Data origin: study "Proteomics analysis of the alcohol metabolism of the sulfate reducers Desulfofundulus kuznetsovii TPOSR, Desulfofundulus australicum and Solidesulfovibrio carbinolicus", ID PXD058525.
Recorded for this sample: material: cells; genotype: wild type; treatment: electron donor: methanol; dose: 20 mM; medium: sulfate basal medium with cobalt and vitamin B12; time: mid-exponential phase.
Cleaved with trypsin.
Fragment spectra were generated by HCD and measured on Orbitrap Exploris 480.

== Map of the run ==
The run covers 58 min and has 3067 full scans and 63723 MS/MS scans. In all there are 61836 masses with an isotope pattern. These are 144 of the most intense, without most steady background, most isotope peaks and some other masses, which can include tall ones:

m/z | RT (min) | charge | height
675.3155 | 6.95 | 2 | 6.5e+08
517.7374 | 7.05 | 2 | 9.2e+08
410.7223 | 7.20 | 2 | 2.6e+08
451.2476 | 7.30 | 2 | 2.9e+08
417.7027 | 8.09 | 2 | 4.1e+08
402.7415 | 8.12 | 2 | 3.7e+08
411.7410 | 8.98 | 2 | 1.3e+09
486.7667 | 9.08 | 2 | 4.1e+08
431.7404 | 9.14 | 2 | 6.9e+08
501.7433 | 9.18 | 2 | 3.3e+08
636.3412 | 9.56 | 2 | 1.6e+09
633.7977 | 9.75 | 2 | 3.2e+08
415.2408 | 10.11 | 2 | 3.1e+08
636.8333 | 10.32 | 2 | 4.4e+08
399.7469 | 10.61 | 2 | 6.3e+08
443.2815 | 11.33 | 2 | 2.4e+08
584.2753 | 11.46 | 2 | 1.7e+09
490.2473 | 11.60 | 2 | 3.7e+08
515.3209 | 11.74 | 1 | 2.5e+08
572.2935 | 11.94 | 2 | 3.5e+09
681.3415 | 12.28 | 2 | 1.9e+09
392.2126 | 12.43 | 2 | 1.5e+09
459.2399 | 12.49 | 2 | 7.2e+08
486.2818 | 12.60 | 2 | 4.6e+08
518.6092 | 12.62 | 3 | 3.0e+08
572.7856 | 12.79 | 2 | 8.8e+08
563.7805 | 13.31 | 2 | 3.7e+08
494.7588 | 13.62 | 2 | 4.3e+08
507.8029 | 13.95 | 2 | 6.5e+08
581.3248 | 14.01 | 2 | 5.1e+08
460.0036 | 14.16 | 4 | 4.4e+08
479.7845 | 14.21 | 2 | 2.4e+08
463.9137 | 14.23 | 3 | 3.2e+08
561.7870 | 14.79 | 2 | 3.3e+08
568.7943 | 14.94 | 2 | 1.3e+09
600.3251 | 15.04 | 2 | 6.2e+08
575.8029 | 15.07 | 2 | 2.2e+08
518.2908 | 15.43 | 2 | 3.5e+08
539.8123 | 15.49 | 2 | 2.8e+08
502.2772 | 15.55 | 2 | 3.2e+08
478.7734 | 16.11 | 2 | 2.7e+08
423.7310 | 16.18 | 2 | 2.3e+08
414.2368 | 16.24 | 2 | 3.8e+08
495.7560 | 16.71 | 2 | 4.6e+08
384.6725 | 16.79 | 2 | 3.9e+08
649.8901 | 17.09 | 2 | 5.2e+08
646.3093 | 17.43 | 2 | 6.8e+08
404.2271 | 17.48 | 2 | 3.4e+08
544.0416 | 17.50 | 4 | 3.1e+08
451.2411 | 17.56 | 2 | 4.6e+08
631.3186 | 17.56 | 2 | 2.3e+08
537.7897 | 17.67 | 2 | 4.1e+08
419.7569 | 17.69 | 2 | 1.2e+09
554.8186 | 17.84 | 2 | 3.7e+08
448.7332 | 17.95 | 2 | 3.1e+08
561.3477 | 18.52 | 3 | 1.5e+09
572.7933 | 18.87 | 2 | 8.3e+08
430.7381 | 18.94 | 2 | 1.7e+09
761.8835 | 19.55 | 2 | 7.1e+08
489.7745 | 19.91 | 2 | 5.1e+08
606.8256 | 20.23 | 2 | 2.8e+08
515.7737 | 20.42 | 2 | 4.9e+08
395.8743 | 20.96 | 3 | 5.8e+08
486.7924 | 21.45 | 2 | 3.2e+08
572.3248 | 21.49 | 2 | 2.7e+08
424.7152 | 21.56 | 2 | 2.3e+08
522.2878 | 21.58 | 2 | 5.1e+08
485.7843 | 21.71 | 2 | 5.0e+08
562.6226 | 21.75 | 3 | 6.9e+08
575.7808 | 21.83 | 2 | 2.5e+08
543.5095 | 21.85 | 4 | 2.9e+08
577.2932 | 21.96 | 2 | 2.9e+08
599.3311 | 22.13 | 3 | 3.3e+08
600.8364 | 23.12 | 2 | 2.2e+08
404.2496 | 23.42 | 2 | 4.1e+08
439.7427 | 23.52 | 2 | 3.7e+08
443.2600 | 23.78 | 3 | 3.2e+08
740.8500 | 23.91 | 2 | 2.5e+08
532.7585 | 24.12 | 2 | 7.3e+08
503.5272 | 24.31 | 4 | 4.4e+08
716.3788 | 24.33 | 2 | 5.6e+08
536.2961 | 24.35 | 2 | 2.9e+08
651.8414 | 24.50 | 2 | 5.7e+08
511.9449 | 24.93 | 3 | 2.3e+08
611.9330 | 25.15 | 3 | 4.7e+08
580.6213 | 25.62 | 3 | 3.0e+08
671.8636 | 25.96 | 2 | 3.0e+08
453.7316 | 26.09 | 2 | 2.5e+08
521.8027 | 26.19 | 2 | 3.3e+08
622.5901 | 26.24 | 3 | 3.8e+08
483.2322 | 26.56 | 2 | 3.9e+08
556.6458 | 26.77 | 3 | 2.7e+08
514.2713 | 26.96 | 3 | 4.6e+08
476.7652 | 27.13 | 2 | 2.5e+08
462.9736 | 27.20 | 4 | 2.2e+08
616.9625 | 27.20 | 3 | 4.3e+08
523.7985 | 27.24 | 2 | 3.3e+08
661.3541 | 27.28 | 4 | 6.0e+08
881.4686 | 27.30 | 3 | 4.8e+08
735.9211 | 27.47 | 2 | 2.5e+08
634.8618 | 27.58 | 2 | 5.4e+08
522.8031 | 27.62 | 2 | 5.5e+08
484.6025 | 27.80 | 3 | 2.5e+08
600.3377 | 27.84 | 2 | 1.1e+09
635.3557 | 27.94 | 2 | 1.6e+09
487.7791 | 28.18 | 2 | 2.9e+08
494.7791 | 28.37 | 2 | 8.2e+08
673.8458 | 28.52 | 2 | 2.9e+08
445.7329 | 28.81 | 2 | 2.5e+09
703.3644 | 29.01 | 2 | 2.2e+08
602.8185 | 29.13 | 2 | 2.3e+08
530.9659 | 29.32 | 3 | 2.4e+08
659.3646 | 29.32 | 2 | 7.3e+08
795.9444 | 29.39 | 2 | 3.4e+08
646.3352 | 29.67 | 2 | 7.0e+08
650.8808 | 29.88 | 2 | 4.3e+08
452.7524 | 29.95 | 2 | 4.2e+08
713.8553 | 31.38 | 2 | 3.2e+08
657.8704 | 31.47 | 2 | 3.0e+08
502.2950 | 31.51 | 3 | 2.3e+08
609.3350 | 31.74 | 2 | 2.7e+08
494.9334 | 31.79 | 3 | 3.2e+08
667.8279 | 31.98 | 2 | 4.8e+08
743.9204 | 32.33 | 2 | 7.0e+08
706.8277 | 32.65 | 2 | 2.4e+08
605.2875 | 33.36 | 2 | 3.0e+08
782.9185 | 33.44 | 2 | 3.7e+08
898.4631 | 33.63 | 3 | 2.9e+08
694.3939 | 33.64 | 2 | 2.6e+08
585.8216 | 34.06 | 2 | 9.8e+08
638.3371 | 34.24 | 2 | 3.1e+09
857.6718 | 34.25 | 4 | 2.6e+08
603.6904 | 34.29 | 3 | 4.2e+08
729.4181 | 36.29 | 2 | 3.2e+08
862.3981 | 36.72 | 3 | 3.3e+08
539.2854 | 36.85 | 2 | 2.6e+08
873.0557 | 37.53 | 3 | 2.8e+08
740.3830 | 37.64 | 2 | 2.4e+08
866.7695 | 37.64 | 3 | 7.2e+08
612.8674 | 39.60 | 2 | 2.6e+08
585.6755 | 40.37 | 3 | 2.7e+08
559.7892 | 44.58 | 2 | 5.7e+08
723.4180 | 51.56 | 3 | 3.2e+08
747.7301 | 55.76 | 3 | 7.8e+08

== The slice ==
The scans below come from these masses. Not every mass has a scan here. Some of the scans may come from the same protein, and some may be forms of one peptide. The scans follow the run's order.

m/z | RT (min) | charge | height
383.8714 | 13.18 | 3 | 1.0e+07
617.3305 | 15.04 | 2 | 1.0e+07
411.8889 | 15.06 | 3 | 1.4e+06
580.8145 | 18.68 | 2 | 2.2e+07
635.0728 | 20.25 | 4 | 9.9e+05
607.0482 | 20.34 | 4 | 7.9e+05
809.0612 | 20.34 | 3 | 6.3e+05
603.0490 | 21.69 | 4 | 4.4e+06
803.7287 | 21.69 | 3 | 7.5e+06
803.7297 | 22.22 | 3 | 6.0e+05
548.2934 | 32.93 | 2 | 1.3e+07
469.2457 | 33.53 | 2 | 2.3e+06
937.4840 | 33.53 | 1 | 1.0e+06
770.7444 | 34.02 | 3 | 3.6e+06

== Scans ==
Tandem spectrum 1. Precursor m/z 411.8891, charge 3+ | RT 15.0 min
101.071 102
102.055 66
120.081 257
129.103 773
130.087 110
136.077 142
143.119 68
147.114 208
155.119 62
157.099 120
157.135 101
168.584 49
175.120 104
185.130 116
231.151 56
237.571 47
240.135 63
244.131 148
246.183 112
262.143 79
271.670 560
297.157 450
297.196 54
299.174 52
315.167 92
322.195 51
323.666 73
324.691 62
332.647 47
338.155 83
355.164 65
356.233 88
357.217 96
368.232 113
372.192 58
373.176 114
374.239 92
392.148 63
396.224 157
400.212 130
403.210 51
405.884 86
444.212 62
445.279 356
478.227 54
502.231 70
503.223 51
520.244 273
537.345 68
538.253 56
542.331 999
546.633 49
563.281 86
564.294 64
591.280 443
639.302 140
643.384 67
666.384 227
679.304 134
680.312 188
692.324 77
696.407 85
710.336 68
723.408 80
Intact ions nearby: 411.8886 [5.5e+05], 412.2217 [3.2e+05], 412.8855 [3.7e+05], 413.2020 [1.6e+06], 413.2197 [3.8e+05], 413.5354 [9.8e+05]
Best hit: KDEFATPAQVK [0.99]
From: Periplasmic chaperone PpiD (C3Y92_03140, A0A4P6HMG5, Solidesulfovibrio carbinolicus)
Explained peaks:
- 147.11: y1
- 246.18: y2
- 374.24: y3
- 445.28: y4
- 542.33: y5
- 271.67: y5++
- 643.38: y6
- 322.20: y6++
- 244.13: b2
- 373.18: b3
- 520.24: b4
- 591.28: b5
- 692.32: b6
- 129.10: y1-H2O
- 130.09: y1-NH3
- 356.23: y3-H2O
- 357.22: y3-NH3
- 696.41: y7-H2O
- 355.16: b3-H2O
- 502.23: b4-H2O
- 503.22: b4-NH3
- 338.16: b6-NH3++
- 405.88: precursor-H2O+++
- 297.16: PAQ internal
- 299.17: AQV internal
- 392.15: DEF internal
- 396.22: PAQV internal
- 101.07: imm. Q
- 102.06: imm. E
- 120.08: imm. F

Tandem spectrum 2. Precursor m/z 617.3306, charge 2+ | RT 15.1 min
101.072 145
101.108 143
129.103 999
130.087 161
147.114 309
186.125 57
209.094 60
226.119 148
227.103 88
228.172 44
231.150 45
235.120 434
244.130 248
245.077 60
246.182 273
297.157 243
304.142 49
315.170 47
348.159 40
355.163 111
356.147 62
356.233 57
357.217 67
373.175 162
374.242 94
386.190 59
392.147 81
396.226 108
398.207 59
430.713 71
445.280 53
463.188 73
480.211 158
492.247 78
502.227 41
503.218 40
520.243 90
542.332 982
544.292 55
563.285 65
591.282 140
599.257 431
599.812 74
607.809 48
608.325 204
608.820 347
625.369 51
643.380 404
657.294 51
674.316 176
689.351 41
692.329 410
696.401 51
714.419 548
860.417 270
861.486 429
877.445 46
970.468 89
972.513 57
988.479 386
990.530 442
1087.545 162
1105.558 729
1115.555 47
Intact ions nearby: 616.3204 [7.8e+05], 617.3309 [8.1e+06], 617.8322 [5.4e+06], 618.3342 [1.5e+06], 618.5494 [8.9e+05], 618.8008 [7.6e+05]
The same neutral mass as scan 1, in a different charge state and at about the same time. Recurring here: that scan's b5, b6, y1, y2, y3, y4, y5 and y6.
Best hit: KDEFATPAQVK [0.99]
From: Periplasmic chaperone PpiD (C3Y92_03140, A0A4P6HMG5, Solidesulfovibrio carbinolicus)
Explained peaks:
- 147.11: y1
- 246.18: y2
- 374.24: y3
- 445.28: y4
- 542.33: y5
- 643.38: y6
- 714.42: y7
- 861.49: y8
- 990.53: y9
- 1105.56: y10
- 244.13: b2
- 373.18: b3
- 520.24: b4
- 591.28: b5
- 692.33: b6
- 860.42: b8
- 430.71: b8++
- 988.48: b9
- 1087.55: b10
- 129.10: y1-H2O
- 130.09: y1-NH3
- 228.17: y2-H2O
- 356.23: y3-H2O
- 357.22: y3-NH3
- 625.37: y6-H2O
- 696.40: y7-H2O
- 972.51: y9-H2O
- 226.12: b2-H2O
- 227.10: b2-NH3
- 355.16: b3-H2O
- 356.15: b3-NH3
- 502.23: b4-H2O
- 503.22: b4-NH3
- 674.32: b6-H2O
- 386.19: b7-H2O++
- 970.47: b9-H2O
- 101.11: a1
- 492.25: a4
- 563.29: a5
- 608.33: precursor-H2O++
- 608.82: precursor-NH3++
- 245.08: DE internal
- 297.16: PAQ internal
- 348.16: EFA internal
- 392.15: DEF internal
- 396.23: PAQV internal
- 398.21: TPAQ internal
- 463.19: DEFA internal
- 101.07: imm. Q

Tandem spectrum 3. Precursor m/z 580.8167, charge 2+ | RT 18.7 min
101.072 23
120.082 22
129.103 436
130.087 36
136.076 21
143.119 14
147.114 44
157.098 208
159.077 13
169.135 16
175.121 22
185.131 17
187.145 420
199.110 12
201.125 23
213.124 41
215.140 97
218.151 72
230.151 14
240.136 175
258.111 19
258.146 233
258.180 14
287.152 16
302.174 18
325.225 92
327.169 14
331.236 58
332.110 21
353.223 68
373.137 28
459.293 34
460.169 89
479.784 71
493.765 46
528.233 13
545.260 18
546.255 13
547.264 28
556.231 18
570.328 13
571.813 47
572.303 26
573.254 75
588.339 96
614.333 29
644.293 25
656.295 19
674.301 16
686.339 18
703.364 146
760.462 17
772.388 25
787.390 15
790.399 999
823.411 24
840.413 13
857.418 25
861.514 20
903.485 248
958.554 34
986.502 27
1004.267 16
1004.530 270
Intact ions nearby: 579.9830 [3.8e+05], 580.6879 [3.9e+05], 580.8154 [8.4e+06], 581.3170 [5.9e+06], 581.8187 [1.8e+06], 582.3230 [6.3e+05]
Best hit: GVTISDEQIAK [0.99]
From: Periplasmic chaperone PpiD (C3Y92_03140, A0A4P6HMG5, Solidesulfovibrio carbinolicus)
Explained peaks:
- 147.11: y1
- 218.15: y2
- 331.24: y3
- 459.29: y4
- 588.34: y5
- 703.36: y6
- 790.40: y7
- 903.49: y8
- 1004.53: y9
- 157.10: b2
- 258.15: b3
- 130.09: y1-NH3
- 201.13: y2-NH3
- 570.33: y5-H2O
- 686.34: y6-NH3
- 772.39: y7-H2O
- 493.77: y9-H2O++
- 240.14: b3-H2O
- 353.22: b4-H2O
- 129.10: a2
- 230.15: a3
- 571.81: precursor-H2O++
- 572.30: precursor-NH3++
- 185.13: IA internal
- 187.15: TI-CO internal
- 215.14: TI internal
- 258.11: EQ internal
- 302.17: TIS internal
- 332.11: SDE internal
- 373.14: DEQ internal
- 460.17: SDEQ internal
- 101.07: imm. Q

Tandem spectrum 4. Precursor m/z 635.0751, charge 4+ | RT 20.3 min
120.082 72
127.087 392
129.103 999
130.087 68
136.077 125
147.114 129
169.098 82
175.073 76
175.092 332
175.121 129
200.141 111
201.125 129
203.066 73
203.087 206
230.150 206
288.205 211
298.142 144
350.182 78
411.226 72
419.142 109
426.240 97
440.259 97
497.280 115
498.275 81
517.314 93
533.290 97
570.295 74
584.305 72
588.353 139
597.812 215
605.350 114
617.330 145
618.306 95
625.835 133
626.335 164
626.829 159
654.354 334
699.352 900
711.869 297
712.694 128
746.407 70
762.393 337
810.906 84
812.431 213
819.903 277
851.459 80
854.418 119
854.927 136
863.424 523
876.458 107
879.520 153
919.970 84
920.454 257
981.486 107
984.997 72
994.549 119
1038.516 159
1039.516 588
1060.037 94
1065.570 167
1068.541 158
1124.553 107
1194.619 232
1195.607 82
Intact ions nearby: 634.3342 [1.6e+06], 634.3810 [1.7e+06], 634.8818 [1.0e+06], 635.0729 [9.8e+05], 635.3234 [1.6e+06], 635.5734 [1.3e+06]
Best hit: AMAKPAEISDTDIEADYKANQKK [0.99]
From: Periplasmic chaperone PpiD (C3Y92_03140, A0A4P6HMG5, Solidesulfovibrio carbinolicus)
Explained peaks:
- 147.11: y1
- 517.31: y4
- 588.35: y5
- 879.52: y7
- 440.26: y7++
- 994.55: y8
- 1065.57: y9
- 533.29: y9++
- 1194.62: y10
- 597.81: y10++
- 654.35: y11++
- 711.87: y12++
- 762.39: y13++
- 819.90: y14++
- 863.42: y15++
- 919.97: y16++
- 1068.54: y19++
- 712.69: y19+++
- 203.09: b2
- 699.35: b7
- 350.18: b7++
- 812.43: b8
- 129.10: y1-H2O
- 130.09: y1-NH3
- 810.91: y14-H2O++
- 854.42: y15-H2O++
- 854.93: y15-NH3++
- 1060.04: y19-NH3++
- 175.09: a2
- 169.10: PA internal
- 175.07: SD-CO internal
- 200.14: AK internal
- 201.13: IS internal
- 203.07: SD internal
- 298.14: PAE internal
- 411.23: PAEI internal
- 419.14: SDTD internal
- 426.24: KPAE internal
- 136.08: imm. Y

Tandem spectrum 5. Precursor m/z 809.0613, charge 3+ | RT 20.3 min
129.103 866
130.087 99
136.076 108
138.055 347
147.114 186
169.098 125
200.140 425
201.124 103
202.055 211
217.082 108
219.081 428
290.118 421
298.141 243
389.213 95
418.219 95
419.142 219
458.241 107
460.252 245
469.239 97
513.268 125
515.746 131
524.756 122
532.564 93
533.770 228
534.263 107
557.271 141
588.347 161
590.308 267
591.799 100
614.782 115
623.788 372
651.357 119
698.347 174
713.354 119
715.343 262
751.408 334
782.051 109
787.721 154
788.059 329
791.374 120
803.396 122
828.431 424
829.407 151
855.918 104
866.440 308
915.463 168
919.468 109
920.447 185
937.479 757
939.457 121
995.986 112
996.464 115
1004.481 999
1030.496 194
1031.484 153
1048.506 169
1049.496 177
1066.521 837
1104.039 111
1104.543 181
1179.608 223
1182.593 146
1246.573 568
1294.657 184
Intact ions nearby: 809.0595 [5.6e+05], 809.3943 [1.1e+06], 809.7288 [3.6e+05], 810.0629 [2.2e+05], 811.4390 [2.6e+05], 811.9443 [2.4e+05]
Best hit: AM[Oxidation]AKPAEISDTDIEADYKANQK [0.99]
From: Periplasmic chaperone PpiD (C3Y92_03140, A0A4P6HMG5, Solidesulfovibrio carbinolicus)
Explained peaks:
- 147.11: y1
- 389.21: y3
- 460.25: y4
- 588.35: y5
- 751.41: y6
- 866.44: y7
- 937.48: y8
- 469.24: y8++
- 1066.52: y9
- 533.77: y9++
- 1179.61: y10
- 590.31: y10++
- 698.35: y12++
- 855.92: y15++
- 920.45: y16++
- 1004.48: y18++
- 1104.04: y20++
- 219.08: b2
- 290.12: b3
- 418.22: b4
- 715.34: b7
- 828.43: b8
- 915.46: b9
- 458.24: b9++
- 1030.50: b10
- 515.75: b10++
- 1246.57: b12
- 623.79: b12++
- 129.10: y1-H2O
- 130.09: y1-NH3
- 919.47: y8-H2O
- 1048.51: y9-H2O
- 1049.50: y9-NH3
- 524.76: y9-H2O++
- 557.27: b11-H2O++
- 614.78: b12-H2O++
- 803.40: precursor-NH3+++
- 169.10: PA internal
- 200.14: AK internal
- 201.12: IS internal
- 217.08: DT internal
- 298.14: PAE internal
- 419.14: SDTD internal
- 136.08: imm. Y
- 1104.54: y20++ isotope

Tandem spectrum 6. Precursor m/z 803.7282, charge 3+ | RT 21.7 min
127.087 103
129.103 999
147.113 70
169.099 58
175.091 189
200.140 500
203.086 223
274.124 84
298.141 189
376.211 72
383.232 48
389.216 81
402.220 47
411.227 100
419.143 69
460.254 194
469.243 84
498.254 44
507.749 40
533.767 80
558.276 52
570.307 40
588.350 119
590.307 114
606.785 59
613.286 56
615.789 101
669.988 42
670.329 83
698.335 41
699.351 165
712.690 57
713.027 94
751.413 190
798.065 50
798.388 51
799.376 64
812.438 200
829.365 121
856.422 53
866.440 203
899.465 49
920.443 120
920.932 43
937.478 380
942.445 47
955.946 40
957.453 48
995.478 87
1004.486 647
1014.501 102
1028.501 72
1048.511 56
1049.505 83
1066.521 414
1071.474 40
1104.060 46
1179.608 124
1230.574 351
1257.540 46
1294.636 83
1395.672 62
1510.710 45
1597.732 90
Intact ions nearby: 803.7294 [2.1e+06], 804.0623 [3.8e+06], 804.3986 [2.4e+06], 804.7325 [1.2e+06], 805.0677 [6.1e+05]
Relative to scan 5, the neutral mass is about 16.00 Da lighter. The peaks in common include that scan's y8++, y9, y9++, y10, y10++, y16++, y18++ and y20++. Shifted by that mass: scan 5's b2 to 203.09, b3 to 274.12, b4 to 402.22, b7 to 699.35, b8 to 812.44.
Best hit: AMAKPAEISDTDIEADYKANQK [0.99]
From: Periplasmic chaperone PpiD (C3Y92_03140, A0A4P6HMG5, Solidesulfovibrio carbinolicus)
Explained peaks:
- 147.11: y1
- 389.22: y3
- 460.25: y4
- 588.35: y5
- 751.41: y6
- 376.21: y6++
- 866.44: y7
- 937.48: y8
- 469.24: y8++
- 1066.52: y9
- 533.77: y9++
- 1179.61: y10
- 590.31: y10++
- 1294.64: y11
- 1395.67: y12
- 1510.71: y13
- 1597.73: y14
- 799.38: y14++
- 920.44: y16++
- 1004.49: y18++
- 712.69: y19+++
- 1104.06: y20++
- 203.09: b2
- 274.12: b3
- 402.22: b4
- 570.31: b6
- 699.35: b7
- 812.44: b8
- 899.47: b9
- 1014.50: b10
- 507.75: b10++
- 558.28: b11++
- 1230.57: b12
- 615.79: b12++
- 129.10: y1-H2O
- 1048.51: y9-H2O
- 1049.51: y9-NH3
- 995.48: y18-H2O++
- 606.79: b12-H2O++
- 175.09: a2
- 169.10: PA internal
- 200.14: AK internal
- 298.14: PAE internal
- 411.23: PAEI internal
- 419.14: SDTD internal
- 613.29: PAEISD internal
- 713.03: y19+++ isotope

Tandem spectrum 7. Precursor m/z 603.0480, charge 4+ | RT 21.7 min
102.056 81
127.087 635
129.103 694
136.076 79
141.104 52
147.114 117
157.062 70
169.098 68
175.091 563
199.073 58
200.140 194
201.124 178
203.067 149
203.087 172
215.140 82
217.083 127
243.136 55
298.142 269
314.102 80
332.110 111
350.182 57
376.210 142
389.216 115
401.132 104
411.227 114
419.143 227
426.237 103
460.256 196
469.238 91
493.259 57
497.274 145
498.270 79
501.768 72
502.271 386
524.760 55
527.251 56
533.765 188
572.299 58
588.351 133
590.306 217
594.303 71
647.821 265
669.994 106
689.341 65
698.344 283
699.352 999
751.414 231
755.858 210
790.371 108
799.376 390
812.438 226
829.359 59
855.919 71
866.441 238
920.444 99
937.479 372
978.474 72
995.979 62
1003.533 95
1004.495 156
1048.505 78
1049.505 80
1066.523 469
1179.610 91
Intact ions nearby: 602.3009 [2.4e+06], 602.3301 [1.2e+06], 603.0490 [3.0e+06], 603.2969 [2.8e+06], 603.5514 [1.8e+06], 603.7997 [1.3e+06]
The same neutral mass as scan 6, in a different charge state and at about the same time. Shared peaks include scan 6's y7, y8, y9, y9++, y10, y10++, y14++ and y16++.
Best hit: AMAKPAEISDTDIEADYKANQK [0.99]
From: Periplasmic chaperone PpiD (C3Y92_03140, A0A4P6HMG5, Solidesulfovibrio carbinolicus)
Explained peaks:
- 147.11: y1
- 389.22: y3
- 460.26: y4
- 588.35: y5
- 751.41: y6
- 376.21: y6++
- 866.44: y7
- 937.48: y8
- 1066.52: y9
- 533.77: y9++
- 1179.61: y10
- 590.31: y10++
- 647.82: y11++
- 698.34: y12++
- 755.86: y13++
- 799.38: y14++
- 855.92: y15++
- 920.44: y16++
- 669.99: y18+++
- 203.09: b2
- 699.35: b7
- 350.18: b7++
- 812.44: b8
- 129.10: y1-H2O
- 1048.51: y9-H2O
- 1049.51: y9-NH3
- 524.76: y9-H2O++
- 689.34: y12-H2O++
- 790.37: y14-H2O++
- 995.98: y18-NH3++
- 175.09: a2
- 141.10: PA-CO internal
- 169.10: PA internal
- 199.07: DT-H2O internal
- 200.14: AK internal
- 201.12: IS internal
- 203.07: SD internal
- 215.14: EI-CO internal
- 217.08: DT internal
- 243.14: EI internal
- 298.14: PAE internal
- 314.10: DTD-H2O internal
- 332.11: DTD internal
- 411.23: PAEI internal
- 419.14: SDTD internal
- 426.24: KPAE internal
- 102.06: imm. E
- 136.08: imm. Y

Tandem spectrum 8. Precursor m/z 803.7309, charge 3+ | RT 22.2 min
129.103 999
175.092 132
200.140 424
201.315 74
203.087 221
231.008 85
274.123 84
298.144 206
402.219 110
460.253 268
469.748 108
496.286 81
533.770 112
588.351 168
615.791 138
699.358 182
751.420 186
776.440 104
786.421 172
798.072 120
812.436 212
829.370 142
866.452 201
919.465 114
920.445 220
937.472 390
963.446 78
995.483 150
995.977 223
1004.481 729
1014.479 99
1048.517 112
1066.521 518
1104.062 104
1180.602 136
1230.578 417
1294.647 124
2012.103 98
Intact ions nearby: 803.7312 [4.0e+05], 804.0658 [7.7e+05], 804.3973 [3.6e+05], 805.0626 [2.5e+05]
Same neutral mass as scan 7, in a different charge state. The peaks in common include that scan's y4, y5, y6, y7, y8, y9, y9++ and y16++.
Best hit: AMAKPAEISDTDIEADYKANQK [0.99]
From: Periplasmic chaperone PpiD (C3Y92_03140, A0A4P6HMG5, Solidesulfovibrio carbinolicus)
Explained peaks:
- 460.25: y4
- 588.35: y5
- 751.42: y6
- 866.45: y7
- 937.47: y8
- 1066.52: y9
- 533.77: y9++
- 1294.65: y11
- 920.45: y16++
- 1004.48: y18++
- 1104.06: y20++
- 203.09: b2
- 274.12: b3
- 402.22: b4
- 699.36: b7
- 812.44: b8
- 1014.48: b10
- 1230.58: b12
- 615.79: b12++
- 129.10: y1-H2O
- 919.47: y8-H2O
- 1048.52: y9-H2O
- 995.48: y18-H2O++
- 995.98: y18-NH3++
- 175.09: a2
- 798.07: precursor-NH3+++
- 200.14: AK internal
- 298.14: PAE internal

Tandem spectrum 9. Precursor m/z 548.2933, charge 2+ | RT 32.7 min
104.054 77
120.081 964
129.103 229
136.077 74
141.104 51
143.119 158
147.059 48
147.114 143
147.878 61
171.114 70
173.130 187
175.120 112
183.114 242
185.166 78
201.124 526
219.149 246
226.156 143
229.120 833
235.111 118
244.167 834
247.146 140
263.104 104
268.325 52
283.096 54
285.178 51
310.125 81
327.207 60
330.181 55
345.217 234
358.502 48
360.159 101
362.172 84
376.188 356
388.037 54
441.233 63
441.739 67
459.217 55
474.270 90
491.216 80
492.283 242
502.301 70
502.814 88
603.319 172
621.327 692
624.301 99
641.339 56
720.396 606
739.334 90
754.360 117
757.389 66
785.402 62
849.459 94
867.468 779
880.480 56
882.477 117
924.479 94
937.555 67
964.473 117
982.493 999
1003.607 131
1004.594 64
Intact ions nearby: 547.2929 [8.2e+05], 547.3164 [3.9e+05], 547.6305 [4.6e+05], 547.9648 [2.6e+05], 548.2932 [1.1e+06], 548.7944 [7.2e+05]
Best hit: IDFVEFTPK [0.99]
From: Periplasmic chaperone PpiD (C3Y92_03140, A0A4P6HMG5, Solidesulfovibrio carbinolicus)
Explained peaks:
- 147.11: y1
- 244.17: y2
- 345.22: y3
- 492.28: y4
- 621.33: y5
- 720.40: y6
- 867.47: y7
- 982.49: y8
- 229.12: b2
- 376.19: b3
- 129.10: y1-H2O
- 226.16: y2-H2O
- 327.21: y3-H2O
- 474.27: y4-H2O
- 603.32: y5-H2O
- 849.46: y7-H2O
- 201.12: a2
- 219.15: FV-CO internal
- 235.11: DF-CO internal
- 247.15: FV internal
- 263.10: DF internal
- 362.17: DFV internal
- 491.22: DFVE internal
- 120.08: imm. F

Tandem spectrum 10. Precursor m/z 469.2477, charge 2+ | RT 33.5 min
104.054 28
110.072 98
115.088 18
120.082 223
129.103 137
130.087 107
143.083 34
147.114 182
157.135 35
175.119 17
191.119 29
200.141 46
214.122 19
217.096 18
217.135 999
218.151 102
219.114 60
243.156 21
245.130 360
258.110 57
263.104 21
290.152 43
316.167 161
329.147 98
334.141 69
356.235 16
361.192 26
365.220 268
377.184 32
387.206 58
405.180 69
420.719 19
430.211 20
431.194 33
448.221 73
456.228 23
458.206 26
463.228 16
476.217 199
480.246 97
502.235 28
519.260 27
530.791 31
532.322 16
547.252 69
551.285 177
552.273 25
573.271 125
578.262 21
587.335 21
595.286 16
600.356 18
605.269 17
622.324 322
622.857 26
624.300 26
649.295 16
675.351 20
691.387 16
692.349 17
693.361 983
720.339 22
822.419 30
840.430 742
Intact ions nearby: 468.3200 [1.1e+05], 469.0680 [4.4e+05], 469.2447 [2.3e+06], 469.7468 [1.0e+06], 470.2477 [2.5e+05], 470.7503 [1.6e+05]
Best hit: PFAAADFAK [0.99]
From: Periplasmic chaperone PpiD (C3Y92_03140, A0A4P6HMG5, Solidesulfovibrio carbinolicus)
Explained peaks:
- 147.11: y1
- 218.15: y2
- 365.22: y3
- 480.25: y4
- 551.29: y5
- 622.32: y6
- 693.36: y7
- 840.43: y8
- 420.72: y8++
- 245.13: b2
- 316.17: b3
- 387.21: b4
- 573.27: b6
- 720.34: b7
- 129.10: y1-H2O
- 130.09: y1-NH3
- 200.14: y2-H2O
- 675.35: y7-H2O
- 822.42: y8-H2O
- 217.14: a2
- 115.09: AA-CO internal
- 143.08: AA internal
- 191.12: FA-CO internal
- 214.12: AAA internal
- 219.11: FA internal
- 258.11: AAD internal
- 263.10: DF internal
- 290.15: FAA internal
- 329.15: AAAD internal
- 334.14: ADF internal
- 361.19: FAAA internal
- 405.18: AADF internal
- 120.08: imm. F

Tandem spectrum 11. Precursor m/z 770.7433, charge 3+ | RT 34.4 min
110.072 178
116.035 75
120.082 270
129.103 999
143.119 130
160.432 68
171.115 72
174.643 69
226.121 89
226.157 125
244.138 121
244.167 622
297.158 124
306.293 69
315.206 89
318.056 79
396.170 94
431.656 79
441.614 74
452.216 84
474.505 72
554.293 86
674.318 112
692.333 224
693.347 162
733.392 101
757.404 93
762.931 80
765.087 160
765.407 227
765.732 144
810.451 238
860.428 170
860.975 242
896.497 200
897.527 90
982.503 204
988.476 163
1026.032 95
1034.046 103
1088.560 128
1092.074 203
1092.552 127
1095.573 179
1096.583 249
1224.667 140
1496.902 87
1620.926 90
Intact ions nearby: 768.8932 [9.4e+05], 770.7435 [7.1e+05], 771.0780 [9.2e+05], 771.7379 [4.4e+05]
Against scan 2, the neutral mass is about 1076.56 Da heavier. Recurring here: that scan's b6, b8 and b9.
Best hit: KDEFATPAQVKIDFVEFTPK [0.90]
From: Periplasmic chaperone PpiD (C3Y92_03140, A0A4P6HMG5, Solidesulfovibrio carbinolicus)
Explained peaks:
- 244.17: y2
- 982.50: y8
- 1095.57: y9
- 1034.05: y18++
- 692.33: b6
- 860.43: b8
- 988.48: b9
- 129.10: y1-H2O
- 226.16: y2-H2O
- 226.12: b2-H2O
- 674.32: b6-H2O
- 297.16: PAQ internal
- 120.08: imm. F

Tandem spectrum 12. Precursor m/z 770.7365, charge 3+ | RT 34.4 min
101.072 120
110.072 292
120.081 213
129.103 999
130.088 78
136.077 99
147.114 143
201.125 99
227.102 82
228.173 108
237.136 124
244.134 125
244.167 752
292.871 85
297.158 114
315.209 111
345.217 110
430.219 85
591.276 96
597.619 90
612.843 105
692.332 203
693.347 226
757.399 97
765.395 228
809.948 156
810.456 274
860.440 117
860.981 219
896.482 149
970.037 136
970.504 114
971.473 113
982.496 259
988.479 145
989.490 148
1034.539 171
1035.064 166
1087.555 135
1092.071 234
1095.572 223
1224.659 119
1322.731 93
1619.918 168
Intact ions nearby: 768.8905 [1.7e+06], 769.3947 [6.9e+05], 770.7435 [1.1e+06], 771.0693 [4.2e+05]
The same precursor as scan 11 and at about the same time. Shared peaks include scan 11's b6, b9, y2, y8 and y9.
Best hit: KDEFATPAQVKIDFVEFTPK [0.90]
From: Periplasmic chaperone PpiD (C3Y92_03140, A0A4P6HMG5, Solidesulfovibrio carbinolicus)
Explained peaks:
- 147.11: y1
- 244.17: y2
- 345.22: y3
- 982.50: y8
- 1095.57: y9
- 1322.73: y11
- 809.95: y14++
- 244.13: b2
- 591.28: b5
- 692.33: b6
- 988.48: b9
- 1087.56: b10
- 129.10: y1-H2O
- 130.09: y1-NH3
- 227.10: b2-NH3
- 971.47: b9-NH3
- 297.16: PAQ internal
- 101.07: imm. Q
- 120.08: imm. F
- 810.46: y14++ isotope
- 989.49: b9 isotope

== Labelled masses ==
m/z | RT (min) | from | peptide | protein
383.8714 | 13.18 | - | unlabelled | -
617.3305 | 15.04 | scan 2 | KDEFATPAQVK | Periplasmic chaperone PpiD (A0A4P6HMG5)
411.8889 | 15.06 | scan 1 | KDEFATPAQVK | Periplasmic chaperone PpiD (A0A4P6HMG5)
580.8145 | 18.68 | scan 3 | GVTISDEQIAK | Periplasmic chaperone PpiD (A0A4P6HMG5)
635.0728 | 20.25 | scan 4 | AMAKPAEISDTDIEADYKANQKK | Periplasmic chaperone PpiD (A0A4P6HMG5)
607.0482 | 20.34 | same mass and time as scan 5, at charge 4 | AM[Oxidation]AKPAEISDTDIEADYKANQK | Periplasmic chaperone PpiD (A0A4P6HMG5)
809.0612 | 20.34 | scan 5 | AM[Oxidation]AKPAEISDTDIEADYKANQK | Periplasmic chaperone PpiD (A0A4P6HMG5)
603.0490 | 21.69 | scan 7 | AMAKPAEISDTDIEADYKANQK | Periplasmic chaperone PpiD (A0A4P6HMG5)
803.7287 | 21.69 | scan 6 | AMAKPAEISDTDIEADYKANQK | Periplasmic chaperone PpiD (A0A4P6HMG5)
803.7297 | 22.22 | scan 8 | AMAKPAEISDTDIEADYKANQK | Periplasmic chaperone PpiD (A0A4P6HMG5)
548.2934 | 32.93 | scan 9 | IDFVEFTPK | Periplasmic chaperone PpiD (A0A4P6HMG5)
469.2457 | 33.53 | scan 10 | PFAAADFAK | Periplasmic chaperone PpiD (A0A4P6HMG5)
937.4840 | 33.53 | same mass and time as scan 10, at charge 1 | PFAAADFAK | Periplasmic chaperone PpiD (A0A4P6HMG5)
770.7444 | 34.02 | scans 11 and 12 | KDEFATPAQVKIDFVEFTPK | Periplasmic chaperone PpiD (A0A4P6HMG5)

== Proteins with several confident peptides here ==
- Scans 1, 2, 3, 4, 5, 6, 7, 8, 9, 10, 11 and 12: 7 peptides of Periplasmic chaperone PpiD (C3Y92_03140, A0A4P6HMG5, Solidesulfovibrio carbinolicus). These scans cover residues 193-212 and 218-260 of its 650 residues.